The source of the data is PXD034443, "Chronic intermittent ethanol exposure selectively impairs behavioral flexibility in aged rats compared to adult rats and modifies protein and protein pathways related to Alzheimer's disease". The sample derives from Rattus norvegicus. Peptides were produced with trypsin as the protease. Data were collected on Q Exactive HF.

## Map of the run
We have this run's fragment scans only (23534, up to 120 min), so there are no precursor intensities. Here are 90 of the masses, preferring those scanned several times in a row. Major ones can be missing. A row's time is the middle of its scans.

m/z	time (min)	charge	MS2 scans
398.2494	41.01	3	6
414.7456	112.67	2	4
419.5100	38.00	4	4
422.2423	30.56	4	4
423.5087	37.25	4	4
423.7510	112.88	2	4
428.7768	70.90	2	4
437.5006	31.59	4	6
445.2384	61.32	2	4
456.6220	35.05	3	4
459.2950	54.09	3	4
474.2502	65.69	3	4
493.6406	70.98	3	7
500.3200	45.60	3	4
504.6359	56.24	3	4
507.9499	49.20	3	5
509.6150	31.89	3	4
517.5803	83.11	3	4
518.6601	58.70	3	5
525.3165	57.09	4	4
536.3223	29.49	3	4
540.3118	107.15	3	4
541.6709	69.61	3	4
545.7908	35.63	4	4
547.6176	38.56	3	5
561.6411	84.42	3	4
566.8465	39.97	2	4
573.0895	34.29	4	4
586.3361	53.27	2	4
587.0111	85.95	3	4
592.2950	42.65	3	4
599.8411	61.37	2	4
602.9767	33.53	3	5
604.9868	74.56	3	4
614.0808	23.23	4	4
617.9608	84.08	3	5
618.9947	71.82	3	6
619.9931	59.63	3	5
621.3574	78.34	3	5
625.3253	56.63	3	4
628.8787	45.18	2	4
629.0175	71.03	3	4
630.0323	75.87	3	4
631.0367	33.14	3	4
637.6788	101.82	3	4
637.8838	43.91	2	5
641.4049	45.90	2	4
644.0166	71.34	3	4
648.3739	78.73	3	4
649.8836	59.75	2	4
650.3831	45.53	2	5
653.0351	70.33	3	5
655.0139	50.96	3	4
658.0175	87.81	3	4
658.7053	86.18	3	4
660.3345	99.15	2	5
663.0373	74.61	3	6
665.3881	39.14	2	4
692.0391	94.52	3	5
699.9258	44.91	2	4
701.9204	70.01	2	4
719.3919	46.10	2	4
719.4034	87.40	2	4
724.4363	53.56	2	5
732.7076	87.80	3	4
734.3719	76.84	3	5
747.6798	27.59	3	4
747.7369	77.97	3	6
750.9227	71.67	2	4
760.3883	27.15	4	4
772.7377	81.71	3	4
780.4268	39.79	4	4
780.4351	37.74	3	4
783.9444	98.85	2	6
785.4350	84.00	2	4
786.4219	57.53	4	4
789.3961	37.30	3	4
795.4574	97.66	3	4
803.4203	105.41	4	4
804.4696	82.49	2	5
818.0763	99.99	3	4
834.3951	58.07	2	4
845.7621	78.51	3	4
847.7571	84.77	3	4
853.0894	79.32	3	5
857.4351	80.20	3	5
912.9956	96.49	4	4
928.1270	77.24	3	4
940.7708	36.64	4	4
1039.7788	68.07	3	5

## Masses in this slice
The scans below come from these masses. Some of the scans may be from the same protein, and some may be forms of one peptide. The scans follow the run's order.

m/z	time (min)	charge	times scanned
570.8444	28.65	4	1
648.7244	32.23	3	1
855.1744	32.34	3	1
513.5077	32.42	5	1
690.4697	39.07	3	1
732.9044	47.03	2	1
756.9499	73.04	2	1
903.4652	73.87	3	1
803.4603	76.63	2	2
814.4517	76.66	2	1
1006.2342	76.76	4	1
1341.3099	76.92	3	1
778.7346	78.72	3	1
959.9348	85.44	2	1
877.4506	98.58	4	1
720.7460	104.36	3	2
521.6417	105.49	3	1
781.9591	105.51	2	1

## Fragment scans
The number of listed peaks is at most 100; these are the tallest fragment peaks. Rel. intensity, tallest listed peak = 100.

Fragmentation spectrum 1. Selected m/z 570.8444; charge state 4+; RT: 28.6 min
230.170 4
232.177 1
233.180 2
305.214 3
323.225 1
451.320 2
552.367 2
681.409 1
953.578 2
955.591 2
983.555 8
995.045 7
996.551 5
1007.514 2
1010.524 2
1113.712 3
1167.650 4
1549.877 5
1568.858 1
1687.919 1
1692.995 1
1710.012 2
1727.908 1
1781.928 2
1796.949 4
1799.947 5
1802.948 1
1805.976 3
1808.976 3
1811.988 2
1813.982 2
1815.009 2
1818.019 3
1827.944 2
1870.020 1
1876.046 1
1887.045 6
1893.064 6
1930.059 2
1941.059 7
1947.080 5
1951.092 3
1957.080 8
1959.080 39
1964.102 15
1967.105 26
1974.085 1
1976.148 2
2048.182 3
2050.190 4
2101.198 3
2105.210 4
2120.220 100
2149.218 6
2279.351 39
Rank 1: [TMTpro]-GEEK[TMTpro]DK[TMTpro]ETK[TMTpro]
Probability: 0.90
Source protein: Microtubule-associated protein 1B (Map1b, P15205)
Peak identities:
451.320  y1
552.367  y2
681.409  y3
1113.712  y4
1167.650  b5
305.214  whole tag

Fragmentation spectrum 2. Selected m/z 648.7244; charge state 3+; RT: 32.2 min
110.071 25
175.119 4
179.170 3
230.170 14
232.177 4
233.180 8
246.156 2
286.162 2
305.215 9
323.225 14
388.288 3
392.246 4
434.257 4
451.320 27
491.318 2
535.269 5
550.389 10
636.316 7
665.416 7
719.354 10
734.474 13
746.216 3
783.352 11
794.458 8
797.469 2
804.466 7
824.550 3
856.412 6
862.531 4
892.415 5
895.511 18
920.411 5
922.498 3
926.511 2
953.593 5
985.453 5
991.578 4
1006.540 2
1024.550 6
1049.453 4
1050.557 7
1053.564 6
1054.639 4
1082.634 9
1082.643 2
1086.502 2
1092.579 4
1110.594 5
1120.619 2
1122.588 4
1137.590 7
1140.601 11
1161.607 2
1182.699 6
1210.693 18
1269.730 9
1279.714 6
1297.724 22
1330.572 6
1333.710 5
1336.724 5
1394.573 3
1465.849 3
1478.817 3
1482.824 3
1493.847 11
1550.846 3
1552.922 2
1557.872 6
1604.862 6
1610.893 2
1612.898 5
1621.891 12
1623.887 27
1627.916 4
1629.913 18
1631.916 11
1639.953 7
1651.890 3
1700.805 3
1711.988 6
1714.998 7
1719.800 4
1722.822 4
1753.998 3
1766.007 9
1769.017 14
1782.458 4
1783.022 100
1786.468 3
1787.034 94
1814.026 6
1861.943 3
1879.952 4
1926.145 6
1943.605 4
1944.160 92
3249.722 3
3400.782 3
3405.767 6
Rank 1: [TMTpro]-SK[TMTpro]EEQSPVK[TMTpro]
Probability: 0.99
Source protein: Microtubule-associated protein 1B (Map1b, P15205)
Peak identities:
451.320  y1
550.389  y2
734.474  y4
862.531  y5
991.578  y6
1120.619  y7
1552.922  y8
392.246  b1
824.550  b2
953.593  b3
1082.634  b4
1210.693  b5
1297.724  b6
1493.847  b8
1279.714  b6-H2O
1054.639  a4
1182.699  a5
1269.730  a6
1465.849  a8
1944.160  precursor
305.215  whole tag

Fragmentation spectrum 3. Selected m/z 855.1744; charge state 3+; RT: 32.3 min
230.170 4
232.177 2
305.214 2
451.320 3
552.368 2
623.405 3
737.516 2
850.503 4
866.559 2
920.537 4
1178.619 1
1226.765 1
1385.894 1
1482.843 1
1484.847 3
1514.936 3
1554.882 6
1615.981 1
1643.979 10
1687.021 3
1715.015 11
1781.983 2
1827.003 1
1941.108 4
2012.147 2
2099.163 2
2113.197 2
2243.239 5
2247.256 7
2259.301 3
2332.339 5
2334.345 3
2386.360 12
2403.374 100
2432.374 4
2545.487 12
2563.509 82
Rank 1: [TMTpro]-K[TMTpro]ESK[TMTpro]EEAPEATK[TMTpro]
Probability: 0.99
Source protein: Microtubule-associated protein 1B (Map1b, P15205)
Peak identities:
451.320  y1
552.368  y2
623.405  y3
920.537  y6
1178.619  y8
1827.003  y11
737.516  b1
866.559  b2
1385.894  b4
1514.936  b5
1643.979  b6
1715.015  b7
1941.108  b9
2012.147  b10
2113.197  b11
1615.981  a6
1687.021  a7
2563.509  precursor
305.214  whole tag

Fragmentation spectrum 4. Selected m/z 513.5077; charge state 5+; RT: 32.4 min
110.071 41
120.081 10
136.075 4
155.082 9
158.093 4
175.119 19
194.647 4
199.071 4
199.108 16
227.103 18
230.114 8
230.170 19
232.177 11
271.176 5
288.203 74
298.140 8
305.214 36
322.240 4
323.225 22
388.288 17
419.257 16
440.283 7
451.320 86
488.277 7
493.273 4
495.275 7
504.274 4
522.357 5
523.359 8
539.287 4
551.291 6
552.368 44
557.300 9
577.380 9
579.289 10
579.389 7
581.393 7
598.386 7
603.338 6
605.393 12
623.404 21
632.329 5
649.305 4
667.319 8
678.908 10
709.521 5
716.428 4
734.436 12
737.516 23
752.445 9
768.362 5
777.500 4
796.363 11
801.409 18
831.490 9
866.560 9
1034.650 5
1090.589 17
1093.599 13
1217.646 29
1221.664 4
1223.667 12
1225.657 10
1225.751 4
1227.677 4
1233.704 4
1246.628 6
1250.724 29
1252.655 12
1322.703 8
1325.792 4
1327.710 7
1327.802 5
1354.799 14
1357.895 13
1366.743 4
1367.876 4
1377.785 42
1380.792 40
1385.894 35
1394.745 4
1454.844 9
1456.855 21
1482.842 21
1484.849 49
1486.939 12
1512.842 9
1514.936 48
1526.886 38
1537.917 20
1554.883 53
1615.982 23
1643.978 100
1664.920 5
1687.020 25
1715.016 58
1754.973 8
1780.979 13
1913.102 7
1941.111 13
Same neutral mass as scan 3, at another charge and at about the same time. Recurring here: scan 3's b4, b5, b6, b7, b9, y1, y2 and y3.
Rank 1: [TMTpro]-K[TMTpro]ESK[TMTpro]EEAPEATK[TMTpro]
Probability: 0.99
Source protein: Microtubule-associated protein 1B (Map1b, P15205)
Peak identities:
451.320  y1
552.368  y2
623.404  y3
752.445  y4
737.516  b1
866.560  b2
1385.894  b4
1514.936  b5
1643.978  b6
1715.016  b7
1941.111  b9
605.393  y3-H2O
734.436  y4-H2O
831.490  y5-H2O
1367.876  b4-H2O
709.521  a1
1357.895  a4
1486.939  a5
1615.982  a6
1687.020  a7
298.140  internal-EAP
305.214  whole tag

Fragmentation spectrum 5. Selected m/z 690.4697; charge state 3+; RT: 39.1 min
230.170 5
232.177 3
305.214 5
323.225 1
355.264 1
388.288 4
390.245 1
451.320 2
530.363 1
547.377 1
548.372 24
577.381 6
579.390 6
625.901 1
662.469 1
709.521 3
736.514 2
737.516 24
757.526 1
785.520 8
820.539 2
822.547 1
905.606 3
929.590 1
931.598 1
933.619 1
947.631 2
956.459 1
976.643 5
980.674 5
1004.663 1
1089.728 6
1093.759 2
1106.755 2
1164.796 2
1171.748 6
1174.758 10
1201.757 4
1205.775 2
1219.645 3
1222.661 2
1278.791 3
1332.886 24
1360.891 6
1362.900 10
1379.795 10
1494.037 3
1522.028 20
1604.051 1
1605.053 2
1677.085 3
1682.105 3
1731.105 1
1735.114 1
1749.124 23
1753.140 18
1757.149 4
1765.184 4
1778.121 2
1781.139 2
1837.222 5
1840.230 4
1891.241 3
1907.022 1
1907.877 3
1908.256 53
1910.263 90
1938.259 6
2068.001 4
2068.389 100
Rank 1: [TMTpro]-K[TMTpro]PAALK[TMTpro]PK[TMTpro]
Probability: 0.99
Source protein: Microtubule-associated protein 1B (Map1b, P15205)
Peak identities:
451.320  y1
548.372  y2
980.674  y3
1093.759  y4
1164.796  y5
1332.886  y7
737.516  b1
905.606  b3
976.643  b4
1089.728  b5
1522.028  b6
530.363  y2-H2O
709.521  a1
1494.037  a6
785.520  internal-PAALK[TMTpro]
305.214  whole tag

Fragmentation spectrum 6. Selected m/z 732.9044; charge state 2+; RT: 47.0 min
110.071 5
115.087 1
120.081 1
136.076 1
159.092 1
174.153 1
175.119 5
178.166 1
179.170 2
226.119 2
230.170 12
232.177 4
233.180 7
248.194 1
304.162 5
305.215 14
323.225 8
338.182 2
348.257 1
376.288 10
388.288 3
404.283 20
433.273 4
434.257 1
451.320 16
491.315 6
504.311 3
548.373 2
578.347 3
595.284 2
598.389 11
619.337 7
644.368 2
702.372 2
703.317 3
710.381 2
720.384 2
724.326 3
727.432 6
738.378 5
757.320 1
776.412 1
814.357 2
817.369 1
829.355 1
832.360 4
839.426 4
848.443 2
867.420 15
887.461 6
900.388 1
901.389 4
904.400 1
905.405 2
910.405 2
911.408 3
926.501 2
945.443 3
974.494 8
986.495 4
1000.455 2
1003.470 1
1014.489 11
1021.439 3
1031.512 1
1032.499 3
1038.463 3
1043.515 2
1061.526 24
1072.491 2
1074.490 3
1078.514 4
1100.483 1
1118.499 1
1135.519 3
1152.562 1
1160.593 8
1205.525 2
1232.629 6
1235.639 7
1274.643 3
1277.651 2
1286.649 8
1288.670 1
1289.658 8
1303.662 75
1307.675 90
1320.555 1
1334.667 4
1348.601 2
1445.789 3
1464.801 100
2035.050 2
Rank 1: [TMTpro]-VSSC[Carbamidomethyl]EFK[TMTpro]
Probability: 0.99
Source protein: Microtubule-associated protein 1B (Map1b, P15205)
Peak identities:
451.320  y1
598.389  y2
727.432  y3
887.461  y4
974.494  y5
1061.526  y6
404.283  b1
491.315  b2
578.347  b3
738.378  b4
867.420  b5
1014.489  b6
1043.515  y6-H2O
376.288  a1
710.381  a4
839.426  a5
986.495  a6
1464.801  precursor
120.081  Imm-F
305.215  whole tag

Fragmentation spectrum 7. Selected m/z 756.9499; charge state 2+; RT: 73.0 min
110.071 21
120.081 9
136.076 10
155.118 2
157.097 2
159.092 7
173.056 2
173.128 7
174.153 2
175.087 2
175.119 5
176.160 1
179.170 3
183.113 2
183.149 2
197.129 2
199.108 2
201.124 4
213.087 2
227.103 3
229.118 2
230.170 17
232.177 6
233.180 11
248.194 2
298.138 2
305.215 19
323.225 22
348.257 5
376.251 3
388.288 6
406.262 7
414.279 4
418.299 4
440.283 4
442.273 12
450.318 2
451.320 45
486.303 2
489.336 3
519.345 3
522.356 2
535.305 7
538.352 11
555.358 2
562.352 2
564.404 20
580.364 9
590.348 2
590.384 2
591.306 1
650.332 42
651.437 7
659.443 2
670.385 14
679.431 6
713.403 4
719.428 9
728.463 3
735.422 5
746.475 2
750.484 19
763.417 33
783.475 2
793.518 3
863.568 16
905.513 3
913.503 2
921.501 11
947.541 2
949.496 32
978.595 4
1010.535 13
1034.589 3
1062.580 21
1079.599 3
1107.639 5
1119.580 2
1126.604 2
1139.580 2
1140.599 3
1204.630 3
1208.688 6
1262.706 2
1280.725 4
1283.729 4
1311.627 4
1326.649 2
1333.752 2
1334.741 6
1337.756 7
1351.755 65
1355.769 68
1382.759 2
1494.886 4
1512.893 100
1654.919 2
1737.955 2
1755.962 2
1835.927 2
Rank 1: [TMTpro]-TEDLWLK[TMTpro]
Probability: 0.99
Source protein: Dual serine/threonine and tyrosine protein kinase (Dstyk, Q6XUX2)
Peak identities:
451.320  y1
564.404  y2
750.484  y3
863.568  y4
978.595  y5
1107.639  y6
406.262  b1
535.305  b2
650.332  b3
763.417  b4
949.496  b5
1062.580  b6
735.422  a4
921.501  a5
1034.589  a6
1512.893  precursor
159.092  Imm-W
305.215  whole tag

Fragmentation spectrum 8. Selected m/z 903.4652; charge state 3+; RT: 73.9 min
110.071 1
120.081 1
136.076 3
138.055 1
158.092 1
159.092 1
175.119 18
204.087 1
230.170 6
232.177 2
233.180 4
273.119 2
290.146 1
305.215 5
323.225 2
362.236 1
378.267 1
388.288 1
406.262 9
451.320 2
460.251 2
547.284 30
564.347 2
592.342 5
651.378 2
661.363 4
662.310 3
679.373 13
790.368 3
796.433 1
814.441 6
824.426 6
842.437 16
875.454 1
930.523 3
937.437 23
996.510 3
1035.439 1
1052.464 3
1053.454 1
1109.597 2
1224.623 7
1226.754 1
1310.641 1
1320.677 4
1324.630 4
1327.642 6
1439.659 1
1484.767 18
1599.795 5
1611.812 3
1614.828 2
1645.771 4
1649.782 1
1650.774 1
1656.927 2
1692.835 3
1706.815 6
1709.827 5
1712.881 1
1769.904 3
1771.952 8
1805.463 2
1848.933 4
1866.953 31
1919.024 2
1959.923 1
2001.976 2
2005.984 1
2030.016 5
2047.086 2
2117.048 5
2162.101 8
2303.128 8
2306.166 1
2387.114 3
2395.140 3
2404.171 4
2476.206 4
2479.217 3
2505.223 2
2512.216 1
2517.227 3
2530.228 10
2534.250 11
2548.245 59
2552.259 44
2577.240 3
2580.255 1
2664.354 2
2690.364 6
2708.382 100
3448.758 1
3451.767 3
Rank 1: [TMTpro]-TWSYPGIDK[TMTpro]DFQDSGLDR
Probability: 0.99
Source protein: Tubulin-specific chaperone C (Tbcc, M0R7S2)
Peak identities:
175.119  y1
290.146  y2
460.251  y4
547.284  y5
662.310  y6
790.368  y7
937.437  y8
1052.464  y9
1484.767  y10
1599.795  y11
1712.881  y12
1769.904  y13
1866.953  y14
2030.016  y15
2117.048  y16
2303.128  y17
406.262  b1
592.342  b2
679.373  b3
842.437  b4
996.510  b6
1109.597  b7
1224.623  b8
1656.927  b9
1771.952  b10
1919.024  b11
2047.086  b12
2162.101  b13
2306.166  b15
2534.250  b17
158.092  y1-NH3
273.119  y2-NH3
1035.439  y9-NH3
1848.933  y14-H2O
661.363  b3-H2O
824.426  b4-H2O
2517.227  b17-NH3
378.267  a1
564.347  a2
651.378  a3
814.441  a4
2708.382  precursor
930.523  internal-PGIDK[TMTpro]D
120.081  Imm-F
136.076  Imm-Y
159.092  Imm-W
305.215  whole tag

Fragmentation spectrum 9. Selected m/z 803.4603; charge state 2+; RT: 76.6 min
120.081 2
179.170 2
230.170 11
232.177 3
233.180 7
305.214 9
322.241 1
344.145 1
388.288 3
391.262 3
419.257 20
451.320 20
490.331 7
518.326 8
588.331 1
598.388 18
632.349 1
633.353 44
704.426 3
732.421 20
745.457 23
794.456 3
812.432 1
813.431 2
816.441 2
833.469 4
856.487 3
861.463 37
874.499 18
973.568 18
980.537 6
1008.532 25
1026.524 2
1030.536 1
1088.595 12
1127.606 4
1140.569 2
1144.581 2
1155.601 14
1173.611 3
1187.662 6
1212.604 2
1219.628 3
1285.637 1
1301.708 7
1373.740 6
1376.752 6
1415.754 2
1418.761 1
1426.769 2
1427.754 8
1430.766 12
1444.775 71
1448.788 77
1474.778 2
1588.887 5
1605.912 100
Rank 1: [TMTpro]-NVDVEFFK[TMTpro]
Probability: 0.99
Source protein: Microtubule-associated protein 1B (Map1b, P15205)
Peak identities:
451.320  y1
598.388  y2
745.457  y3
874.499  y4
973.568  y5
1088.595  y6
1187.662  y7
419.257  b1
518.326  b2
633.353  b3
732.421  b4
861.463  b5
1008.532  b6
1155.601  b7
856.487  y4-H2O
391.262  a1
490.331  a2
704.426  a4
833.469  a5
980.537  a6
1127.606  a7
794.456  precursor-H2O++
1605.912  precursor
344.145  internal-DVE
120.081  Imm-F
305.214  whole tag

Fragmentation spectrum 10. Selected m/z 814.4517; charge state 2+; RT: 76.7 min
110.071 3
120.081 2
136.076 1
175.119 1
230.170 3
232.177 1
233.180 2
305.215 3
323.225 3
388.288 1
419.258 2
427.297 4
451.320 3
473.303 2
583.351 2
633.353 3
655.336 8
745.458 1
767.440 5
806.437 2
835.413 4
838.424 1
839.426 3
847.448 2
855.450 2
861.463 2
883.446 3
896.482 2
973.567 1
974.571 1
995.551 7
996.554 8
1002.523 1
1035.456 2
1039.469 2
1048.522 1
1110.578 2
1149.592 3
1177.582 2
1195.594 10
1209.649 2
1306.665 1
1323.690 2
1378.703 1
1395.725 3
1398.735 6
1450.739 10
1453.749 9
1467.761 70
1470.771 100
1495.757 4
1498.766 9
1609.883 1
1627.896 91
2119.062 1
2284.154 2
Rank 1: [TMTpro]-NVDVEFFK[TMTpro] with a sodium ion in place of a proton (+21.982 Da) (unlocalised)
Probability: 0.40
Source protein: Microtubule-associated protein 1B (Map1b, P15205), if the peptide is right
Peak identities:
451.320  y1
745.458  y3
896.482  y4
995.551  y5
1110.578  y6
1209.649  y7
419.258  b1
633.353  b3
883.446  b5
1177.582  b7
855.450  a5
1149.592  a7
1627.896  precursor
120.081  Imm-F
305.215  whole tag
996.554  y5 iso1

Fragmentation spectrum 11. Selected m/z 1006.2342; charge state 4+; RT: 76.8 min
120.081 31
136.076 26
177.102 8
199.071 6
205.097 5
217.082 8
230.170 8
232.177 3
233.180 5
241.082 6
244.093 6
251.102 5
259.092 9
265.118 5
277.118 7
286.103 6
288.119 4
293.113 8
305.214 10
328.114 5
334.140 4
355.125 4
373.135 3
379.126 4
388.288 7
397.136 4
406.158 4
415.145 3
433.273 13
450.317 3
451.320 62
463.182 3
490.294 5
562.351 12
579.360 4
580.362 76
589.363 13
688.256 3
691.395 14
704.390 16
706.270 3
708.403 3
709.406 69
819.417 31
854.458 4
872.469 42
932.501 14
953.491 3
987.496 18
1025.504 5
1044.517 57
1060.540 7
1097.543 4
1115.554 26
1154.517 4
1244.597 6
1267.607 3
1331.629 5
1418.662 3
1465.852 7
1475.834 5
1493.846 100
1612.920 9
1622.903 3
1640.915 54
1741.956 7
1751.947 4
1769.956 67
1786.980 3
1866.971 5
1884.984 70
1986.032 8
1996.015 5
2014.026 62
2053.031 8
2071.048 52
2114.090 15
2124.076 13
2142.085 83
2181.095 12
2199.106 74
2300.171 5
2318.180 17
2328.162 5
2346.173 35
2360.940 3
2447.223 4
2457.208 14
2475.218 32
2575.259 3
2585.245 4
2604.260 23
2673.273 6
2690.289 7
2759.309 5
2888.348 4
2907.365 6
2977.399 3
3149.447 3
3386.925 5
Rank 1: [TMTpro]-QGVDDIEK[TMTpro]FEDEGAGFEESSEAGDYEEK[TMTpro]
Probability: 0.99
Source protein: Microtubule-associated protein 1B (Map1b, P15205)
Peak identities:
451.320  y1
580.362  y2
709.406  y3
872.469  y4
987.496  y5
1044.517  y6
1115.554  y7
1244.597  y8
1331.629  y9
1418.662  y10
433.273  b1
490.294  b2
589.363  b3
704.390  b4
819.417  b5
932.501  b6
1493.846  b8
1640.915  b9
1769.956  b10
1884.984  b11
2014.026  b12
2071.048  b13
2142.085  b14
2199.106  b15
2346.173  b16
2475.218  b17
2604.260  b18
2907.365  b21
562.351  y2-H2O
691.395  y3-H2O
854.458  y4-H2O
1097.543  y7-H2O
1475.834  b8-H2O
1622.903  b9-H2O
1751.947  b10-H2O
1866.971  b11-H2O
1996.015  b12-H2O
2053.031  b13-H2O
2124.076  b14-H2O
2181.095  b15-H2O
2328.162  b16-H2O
2457.208  b17-H2O
2673.273  b19-H2O
1465.852  a8
1612.920  a9
1741.956  a10
1986.032  a12
2114.090  a14
2318.180  a16
2447.223  a17
177.102  internal-GF-CO
199.071  internal-ES-H2O
205.097  internal-GF
217.082  internal-ES
241.082  internal-EE-H2O
244.093  internal-AGD
259.092  internal-EE
265.118  internal-YE-CO
277.118  internal-FE
288.119  internal-SEA
293.113  internal-YE
334.140  internal-GFE
373.135  internal-DEGA
406.158  internal-FEE
463.182  internal-GFEE
120.081  Imm-F
136.076  Imm-Y
305.214  whole tag

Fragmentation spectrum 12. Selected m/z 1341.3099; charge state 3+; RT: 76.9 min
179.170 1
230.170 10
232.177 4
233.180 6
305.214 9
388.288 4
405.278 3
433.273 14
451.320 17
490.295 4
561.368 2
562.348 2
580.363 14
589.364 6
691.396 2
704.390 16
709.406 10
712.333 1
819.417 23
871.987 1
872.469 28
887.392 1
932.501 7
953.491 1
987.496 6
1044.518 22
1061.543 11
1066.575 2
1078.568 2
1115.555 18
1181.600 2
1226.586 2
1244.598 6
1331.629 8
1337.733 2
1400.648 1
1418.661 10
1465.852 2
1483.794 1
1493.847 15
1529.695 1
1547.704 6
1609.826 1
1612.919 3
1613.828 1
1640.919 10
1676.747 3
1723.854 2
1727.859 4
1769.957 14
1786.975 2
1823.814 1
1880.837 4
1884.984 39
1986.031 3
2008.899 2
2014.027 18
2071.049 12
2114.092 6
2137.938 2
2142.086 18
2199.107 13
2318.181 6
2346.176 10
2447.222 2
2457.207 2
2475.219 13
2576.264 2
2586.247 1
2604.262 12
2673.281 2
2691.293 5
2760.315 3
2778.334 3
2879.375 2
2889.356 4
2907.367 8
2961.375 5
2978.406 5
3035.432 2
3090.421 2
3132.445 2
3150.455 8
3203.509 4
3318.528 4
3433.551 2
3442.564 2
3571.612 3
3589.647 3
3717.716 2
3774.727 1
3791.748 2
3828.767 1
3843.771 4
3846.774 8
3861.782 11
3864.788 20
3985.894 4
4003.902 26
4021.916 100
Same neutral mass as scan 11, in a different charge state and at about the same time. Recurring here: scan 11's y3, y4, y5, y6, y7, y8, y9 and y10.
Rank 1: [TMTpro]-QGVDDIEK[TMTpro]FEDEGAGFEESSEAGDYEEK[TMTpro]
Probability: 0.99
Source protein: Microtubule-associated protein 1B (Map1b, P15205)
Peak identities:
451.320  y1
580.363  y2
709.406  y3
872.469  y4
987.496  y5
1044.518  y6
1115.555  y7
1244.598  y8
1331.629  y9
1418.661  y10
1547.704  y11
1676.747  y12
1823.814  y13
1880.837  y14
2008.899  y16
2137.938  y17
2961.375  y21
3090.421  y22
3203.509  y23
3318.528  y24
3433.551  y25
3589.647  y27
433.273  b1
490.295  b2
589.364  b3
704.390  b4
819.417  b5
932.501  b6
1061.543  b7
1493.847  b8
1640.919  b9
1769.957  b10
1884.984  b11
2014.027  b12
2071.049  b13
2142.086  b14
2199.107  b15
2346.176  b16
2475.219  b17
2604.262  b18
2691.293  b19
2778.334  b20
2907.367  b21
2978.406  b22
3035.432  b23
3150.455  b24
3442.564  b26
3571.612  b27
562.348  y2-H2O
691.396  y3-H2O
1226.586  y8-H2O
1400.648  y10-H2O
1529.695  y11-H2O
2457.207  b17-H2O
2586.247  b18-H2O
2673.281  b19-H2O
2760.315  b20-H2O
2889.356  b21-H2O
3132.445  b24-H2O
405.278  a1
561.368  a3
1465.852  a8
1612.919  a9
1986.031  a12
2114.092  a14
2318.181  a16
2447.222  a17
2576.264  a18
2879.375  a21
4021.916  precursor
305.214  whole tag

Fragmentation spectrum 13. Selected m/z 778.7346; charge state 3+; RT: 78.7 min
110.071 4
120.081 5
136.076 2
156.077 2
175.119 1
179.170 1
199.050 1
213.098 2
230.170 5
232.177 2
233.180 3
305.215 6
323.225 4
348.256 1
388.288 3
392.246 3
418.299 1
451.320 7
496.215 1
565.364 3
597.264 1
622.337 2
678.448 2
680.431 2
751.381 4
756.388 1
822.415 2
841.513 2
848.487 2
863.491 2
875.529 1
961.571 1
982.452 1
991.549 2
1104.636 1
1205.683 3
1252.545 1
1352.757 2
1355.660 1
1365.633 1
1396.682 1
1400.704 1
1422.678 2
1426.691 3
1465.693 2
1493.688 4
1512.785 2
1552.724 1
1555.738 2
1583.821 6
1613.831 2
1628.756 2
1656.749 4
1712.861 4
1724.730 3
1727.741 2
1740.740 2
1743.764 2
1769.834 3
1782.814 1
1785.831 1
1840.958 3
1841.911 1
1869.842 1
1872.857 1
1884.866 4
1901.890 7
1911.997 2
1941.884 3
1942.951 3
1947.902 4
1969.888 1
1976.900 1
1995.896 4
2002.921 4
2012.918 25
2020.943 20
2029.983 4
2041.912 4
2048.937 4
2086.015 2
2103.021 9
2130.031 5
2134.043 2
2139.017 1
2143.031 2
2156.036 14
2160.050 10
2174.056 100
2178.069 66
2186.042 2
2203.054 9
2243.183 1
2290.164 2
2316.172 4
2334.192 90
Rank 1: unknown

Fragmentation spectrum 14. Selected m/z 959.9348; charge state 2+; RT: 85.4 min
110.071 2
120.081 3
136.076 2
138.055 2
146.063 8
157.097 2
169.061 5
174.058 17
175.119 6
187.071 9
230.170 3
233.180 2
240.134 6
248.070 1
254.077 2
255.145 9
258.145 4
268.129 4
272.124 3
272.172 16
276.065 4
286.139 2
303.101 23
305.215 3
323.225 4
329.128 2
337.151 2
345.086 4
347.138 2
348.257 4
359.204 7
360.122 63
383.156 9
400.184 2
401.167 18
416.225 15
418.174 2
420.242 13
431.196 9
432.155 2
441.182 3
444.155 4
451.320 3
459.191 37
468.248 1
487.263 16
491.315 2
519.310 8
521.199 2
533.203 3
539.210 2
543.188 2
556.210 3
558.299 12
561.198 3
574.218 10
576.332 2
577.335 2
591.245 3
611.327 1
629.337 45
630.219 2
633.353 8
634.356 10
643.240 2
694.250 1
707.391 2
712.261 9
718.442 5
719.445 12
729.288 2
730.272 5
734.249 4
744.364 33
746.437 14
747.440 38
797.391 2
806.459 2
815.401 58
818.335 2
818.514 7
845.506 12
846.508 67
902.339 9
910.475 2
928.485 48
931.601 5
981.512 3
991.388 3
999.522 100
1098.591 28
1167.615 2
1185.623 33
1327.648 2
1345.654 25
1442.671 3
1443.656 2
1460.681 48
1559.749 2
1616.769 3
Rank 1: [Acetyl]-MEGVDC[Carbamidomethyl]SVALADAAAGSPR
Probability: 0.99
Source protein: Tubulin-specific chaperone C (Tbcc, M0R7S2)
Peak identities:
175.119  y1
272.172  y2
359.204  y3
416.225  y4
487.263  y5
558.299  y6
629.337  y7
744.364  y8
815.401  y9
928.485  y10
999.522  y11
1098.591  y12
1185.623  y13
1345.654  y14
1460.681  y15
1559.749  y16
1616.769  y17
174.058  b1
303.101  b2
360.122  b3
459.191  b4
574.218  b5
734.249  b6
991.388  b9
255.145  y2-NH3
611.327  y7-H2O
797.391  y9-H2O
910.475  y10-H2O
981.512  y11-H2O
1167.615  y13-H2O
1327.648  y14-H2O
1442.671  y15-H2O
1443.656  y15-NH3
441.182  b4-H2O
556.210  b5-H2O
902.339  b8-H2O
146.063  a1
431.196  a4
157.097  internal-GV
169.061  internal-EG-H2O
187.071  internal-EG
240.134  internal-SVA-H2O
248.070  internal-C[Carbamidomethyl]S
258.145  internal-SVA
268.129  internal-EGV-H2O
272.124  internal-GVD
276.065  internal-DC[Carbamidomethyl]
286.139  internal-EGV
329.128  internal-C[Carbamidomethyl]SV-H2O
347.138  internal-C[Carbamidomethyl]SV
401.167  internal-EGVD
418.174  internal-C[Carbamidomethyl]SVA
432.155  internal-GVDC[Carbamidomethyl]

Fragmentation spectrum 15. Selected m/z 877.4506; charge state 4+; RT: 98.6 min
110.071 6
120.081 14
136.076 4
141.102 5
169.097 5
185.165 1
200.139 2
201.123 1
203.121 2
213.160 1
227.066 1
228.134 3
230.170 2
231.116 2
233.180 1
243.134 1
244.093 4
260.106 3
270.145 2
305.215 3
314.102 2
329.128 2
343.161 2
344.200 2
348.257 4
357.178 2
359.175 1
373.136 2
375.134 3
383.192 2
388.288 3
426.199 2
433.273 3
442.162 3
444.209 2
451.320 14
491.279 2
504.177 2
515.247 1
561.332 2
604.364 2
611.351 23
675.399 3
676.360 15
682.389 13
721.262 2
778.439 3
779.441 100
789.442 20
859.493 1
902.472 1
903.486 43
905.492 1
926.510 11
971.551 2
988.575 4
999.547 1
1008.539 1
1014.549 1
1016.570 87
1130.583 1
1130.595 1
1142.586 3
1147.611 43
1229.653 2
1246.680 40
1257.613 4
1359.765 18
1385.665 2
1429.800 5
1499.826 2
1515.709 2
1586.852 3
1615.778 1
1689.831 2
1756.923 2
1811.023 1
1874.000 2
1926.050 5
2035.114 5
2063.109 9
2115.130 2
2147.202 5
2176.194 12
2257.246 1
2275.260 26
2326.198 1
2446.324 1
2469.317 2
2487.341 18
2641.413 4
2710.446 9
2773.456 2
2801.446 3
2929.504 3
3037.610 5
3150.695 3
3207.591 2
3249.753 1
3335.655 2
Rank 1: [TMTpro]-QQDLNIMVLASSSTVVMQDESFPAC[Carbamidomethyl]K[TMTpro]
Probability: 0.99
Source protein: Microtubule-associated protein 1B (Map1b, P15205)
Peak identities:
451.320  y1
611.351  y2
682.389  y3
779.441  y4
926.510  y5
1142.586  y7
1257.613  y8
1385.665  y9
1615.778  y11
433.273  b1
561.332  b2
676.360  b3
789.442  b4
903.486  b5
1016.570  b6
1147.611  b7
1246.680  b8
1359.765  b9
999.547  b6-NH3
1130.583  b7-NH3
1229.653  b8-NH3
1499.826  b11-H2O
1586.852  b12-H2O
1874.000  b15-H2O
988.575  a6
141.102  internal-PA-CO
169.097  internal-PA
185.165  internal-VL-CO
200.139  internal-LN-CO
201.123  internal-TV
203.121  internal-MV-CO
213.160  internal-VL
228.134  internal-LN
231.116  internal-MV
244.093  internal-QD
260.106  internal-MQ
329.128  internal-PAC[Carbamidomethyl]
343.161  internal-DLN
344.200  internal-IMV
357.178  internal-QDL
359.175  internal-NIM
373.136  internal-QDE
375.134  internal-MQD
504.177  internal-MQDE
120.081  Imm-F
305.215  whole tag

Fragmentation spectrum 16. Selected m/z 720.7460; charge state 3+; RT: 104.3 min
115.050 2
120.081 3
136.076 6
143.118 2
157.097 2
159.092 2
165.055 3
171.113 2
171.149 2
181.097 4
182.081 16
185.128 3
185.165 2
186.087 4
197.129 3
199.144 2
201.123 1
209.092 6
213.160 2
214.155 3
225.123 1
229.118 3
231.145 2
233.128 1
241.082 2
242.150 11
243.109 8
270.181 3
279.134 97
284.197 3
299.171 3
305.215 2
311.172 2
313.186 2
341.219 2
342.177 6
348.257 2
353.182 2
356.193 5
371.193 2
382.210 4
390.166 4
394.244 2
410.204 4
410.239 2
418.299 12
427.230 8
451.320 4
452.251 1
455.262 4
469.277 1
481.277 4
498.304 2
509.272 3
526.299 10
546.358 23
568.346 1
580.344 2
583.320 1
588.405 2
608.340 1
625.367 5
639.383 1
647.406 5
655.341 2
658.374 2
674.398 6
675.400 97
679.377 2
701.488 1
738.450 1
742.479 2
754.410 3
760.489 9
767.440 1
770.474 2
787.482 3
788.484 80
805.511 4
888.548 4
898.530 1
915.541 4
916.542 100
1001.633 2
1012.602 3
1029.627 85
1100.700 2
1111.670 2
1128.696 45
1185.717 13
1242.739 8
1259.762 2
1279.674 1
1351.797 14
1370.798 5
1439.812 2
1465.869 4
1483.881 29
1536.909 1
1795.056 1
Rank 1: [TMTpro]-LQEIQLVGGQLAVVEPY
Probability: 0.99
Source protein: Leucine rich repeat neuronal 6A, isoform CRA_a (Lingo1, A6J4R0)
Peak identities:
182.081  y1
279.134  y2
418.299  b1
546.358  b2
675.400  b3
788.484  b4
916.542  b5
1029.627  b6
1128.696  b7
1185.717  b8
1242.739  b9
1370.798  b10
1483.881  b11
390.166  y3-H2O
658.374  b3-NH3
770.474  b4-H2O
898.530  b5-H2O
1012.602  b6-NH3
1111.670  b7-NH3
1465.869  b11-H2O
1536.909  b12-H2O
647.406  a3
760.489  a4
888.548  a5
1001.633  a6
1100.700  a7
115.050  internal-GG
143.118  internal-AV-CO
157.097  internal-VG
171.113  internal-AV
171.149  internal-VV-CO
185.128  internal-LA
185.165  internal-LV-CO
186.087  internal-GQ
199.144  internal-VV
201.123  internal-VE-CO
213.160  internal-LV
214.155  internal-IQ-CO
229.118  internal-VE
242.150  internal-IQ
243.109  internal-GGQ
270.181  internal-LVG
284.197  internal-LAV
299.171  internal-GQL
313.186  internal-QLA
341.219  internal-QLV
342.177  internal-VGGQ
353.182  internal-QEI-H2O
356.193  internal-GGQL
371.193  internal-QEI
136.076  Imm-Y
305.215  whole tag

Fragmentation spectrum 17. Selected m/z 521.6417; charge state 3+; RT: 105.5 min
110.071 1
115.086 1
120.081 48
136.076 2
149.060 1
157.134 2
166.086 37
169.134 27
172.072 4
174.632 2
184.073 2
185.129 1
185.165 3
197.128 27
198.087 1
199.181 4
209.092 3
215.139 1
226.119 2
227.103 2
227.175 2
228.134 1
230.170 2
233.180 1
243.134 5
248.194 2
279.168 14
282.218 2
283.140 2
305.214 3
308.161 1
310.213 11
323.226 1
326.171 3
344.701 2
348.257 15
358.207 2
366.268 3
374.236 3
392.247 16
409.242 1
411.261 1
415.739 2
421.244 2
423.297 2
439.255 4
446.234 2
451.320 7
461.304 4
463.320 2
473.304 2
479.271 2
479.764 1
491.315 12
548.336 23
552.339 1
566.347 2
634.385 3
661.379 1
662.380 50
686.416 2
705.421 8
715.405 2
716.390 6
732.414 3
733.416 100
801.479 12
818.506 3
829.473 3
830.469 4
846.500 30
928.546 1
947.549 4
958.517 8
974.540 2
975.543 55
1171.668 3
Rank 1: [TMTpro]-SVGNAIEPVILF
Probability: 0.98
Source protein: Microtubule-associated protein 1B (Map1b, P15205)
Peak identities:
166.086  y1
279.168  y2
358.207  y10+++
392.247  b1
491.315  b2
548.336  b3
662.380  b4
733.416  b5
846.500  b6
975.543  b7
1171.668  b9
473.304  b2-H2O
715.405  b5-H2O
716.390  b5-NH3
829.473  b6-NH3
958.517  b7-NH3
463.320  a2
634.385  a4
705.421  a5
818.506  a6
947.549  a7
157.134  internal-AI-CO
169.134  internal-PV-CO
172.072  internal-GN
185.129  internal-AI
197.128  internal-PV
199.181  internal-IL-CO
209.092  internal-EP-H2O
215.139  internal-IE-CO
227.103  internal-EP
227.175  internal-IL
243.134  internal-IE
308.161  internal-EPV-H2O
310.213  internal-PVI
326.171  internal-EPV
423.297  internal-PVIL
439.255  internal-IEPV
120.081  Imm-F
305.214  whole tag

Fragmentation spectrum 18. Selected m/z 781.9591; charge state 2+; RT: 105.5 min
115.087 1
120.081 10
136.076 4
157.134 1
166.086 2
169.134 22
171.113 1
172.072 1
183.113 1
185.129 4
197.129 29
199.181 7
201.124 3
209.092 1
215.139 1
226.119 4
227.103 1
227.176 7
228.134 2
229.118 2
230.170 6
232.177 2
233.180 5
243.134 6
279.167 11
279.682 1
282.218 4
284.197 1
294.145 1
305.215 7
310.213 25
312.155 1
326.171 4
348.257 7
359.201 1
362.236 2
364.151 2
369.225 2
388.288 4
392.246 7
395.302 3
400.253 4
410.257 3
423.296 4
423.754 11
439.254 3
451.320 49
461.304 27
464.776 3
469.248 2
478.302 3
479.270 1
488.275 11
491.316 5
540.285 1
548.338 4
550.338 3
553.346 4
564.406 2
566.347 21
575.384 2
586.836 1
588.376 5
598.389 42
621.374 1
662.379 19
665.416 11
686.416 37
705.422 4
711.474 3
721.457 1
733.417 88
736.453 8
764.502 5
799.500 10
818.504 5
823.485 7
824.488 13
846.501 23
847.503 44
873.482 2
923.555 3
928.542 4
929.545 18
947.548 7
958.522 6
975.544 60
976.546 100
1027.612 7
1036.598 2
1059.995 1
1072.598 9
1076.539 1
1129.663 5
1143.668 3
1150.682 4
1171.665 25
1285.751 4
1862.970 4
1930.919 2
The same neutral mass as scan 17, at another charge and at about the same time. Recurring here: that scan's b3, b4, b5, b6, b7, b9, y1 and y2.
Rank 1: [TMTpro]-SVGNAIEPVILF
Probability: 0.99
Source protein: Microtubule-associated protein 1B (Map1b, P15205)
Peak identities:
166.086  y1
279.167  y2
588.376  y5
392.246  b1
491.316  b2
548.338  b3
662.379  b4
733.417  b5
846.501  b6
975.544  b7
1072.598  b8
1171.665  b9
958.522  b7-NH3
705.422  a5
818.504  a6
947.548  a7
1143.668  a9
310.213  internal-PVI
326.171  internal-EPV
423.296  internal-PVIL
439.254  internal-IEPV
120.081  Imm-F
305.215  whole tag

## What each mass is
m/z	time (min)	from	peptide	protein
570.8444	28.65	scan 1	[TMTpro]-GEEK[TMTpro]DK[TMTpro]ETK[TMTpro]	Map1b
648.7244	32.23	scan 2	[TMTpro]-SK[TMTpro]EEQSPVK[TMTpro]	Map1b
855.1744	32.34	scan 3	[TMTpro]-K[TMTpro]ESK[TMTpro]EEAPEATK[TMTpro]	Map1b
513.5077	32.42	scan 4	[TMTpro]-K[TMTpro]ESK[TMTpro]EEAPEATK[TMTpro]	Map1b
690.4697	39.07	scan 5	[TMTpro]-K[TMTpro]PAALK[TMTpro]PK[TMTpro]	Map1b
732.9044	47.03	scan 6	[TMTpro]-VSSC[Carbamidomethyl]EFK[TMTpro]	Map1b
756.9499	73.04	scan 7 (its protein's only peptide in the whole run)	[TMTpro]-TEDLWLK[TMTpro]	Dstyk (rests on one peptide)
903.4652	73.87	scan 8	[TMTpro]-TWSYPGIDK[TMTpro]DFQDSGLDR	Tbcc
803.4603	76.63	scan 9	[TMTpro]-NVDVEFFK[TMTpro]	Map1b
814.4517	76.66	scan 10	[TMTpro]-NVDVEFFK[TMTpro], carrying a sodium ion in place of a proton (+21.982 Da) at an undetermined site (only a guess)	Map1b, if the peptide is right
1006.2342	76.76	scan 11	[TMTpro]-QGVDDIEK[TMTpro]FEDEGAGFEESSEAGDYEEK[TMTpro]	Map1b
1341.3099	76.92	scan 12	[TMTpro]-QGVDDIEK[TMTpro]FEDEGAGFEESSEAGDYEEK[TMTpro]	Map1b
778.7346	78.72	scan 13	no label	-
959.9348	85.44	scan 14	[Acetyl]-MEGVDC[Carbamidomethyl]SVALADAAAGSPR	Tbcc
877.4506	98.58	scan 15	[TMTpro]-QQDLNIMVLASSSTVVMQDESFPAC[Carbamidomethyl]K[TMTpro]	Map1b
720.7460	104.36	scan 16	[TMTpro]-LQEIQLVGGQLAVVEPY	Lingo1
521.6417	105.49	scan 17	[TMTpro]-SVGNAIEPVILF	Map1b
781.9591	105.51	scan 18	[TMTpro]-SVGNAIEPVILF	Map1b

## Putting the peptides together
- Scans 1, 2, 3, 4, 5, 6, 9, 11, 12, 15, 17 and 18: 9 peptides of Microtubule-associated protein 1B (Map1b, P15205). These scans cover residues 401-412, 559-570, 609-617, 748-755, 911-938, 2078-2084, 2306-2314, 2364-2371 and 2433-2458 of its 2461 residues. Scan 10 may belong here too.
- Scans 8 and 14: 2 peptides of Tubulin-specific chaperone C (Tbcc, M0R7S2). These scans cover residues 1-19 and 287-304 of its 340 residues.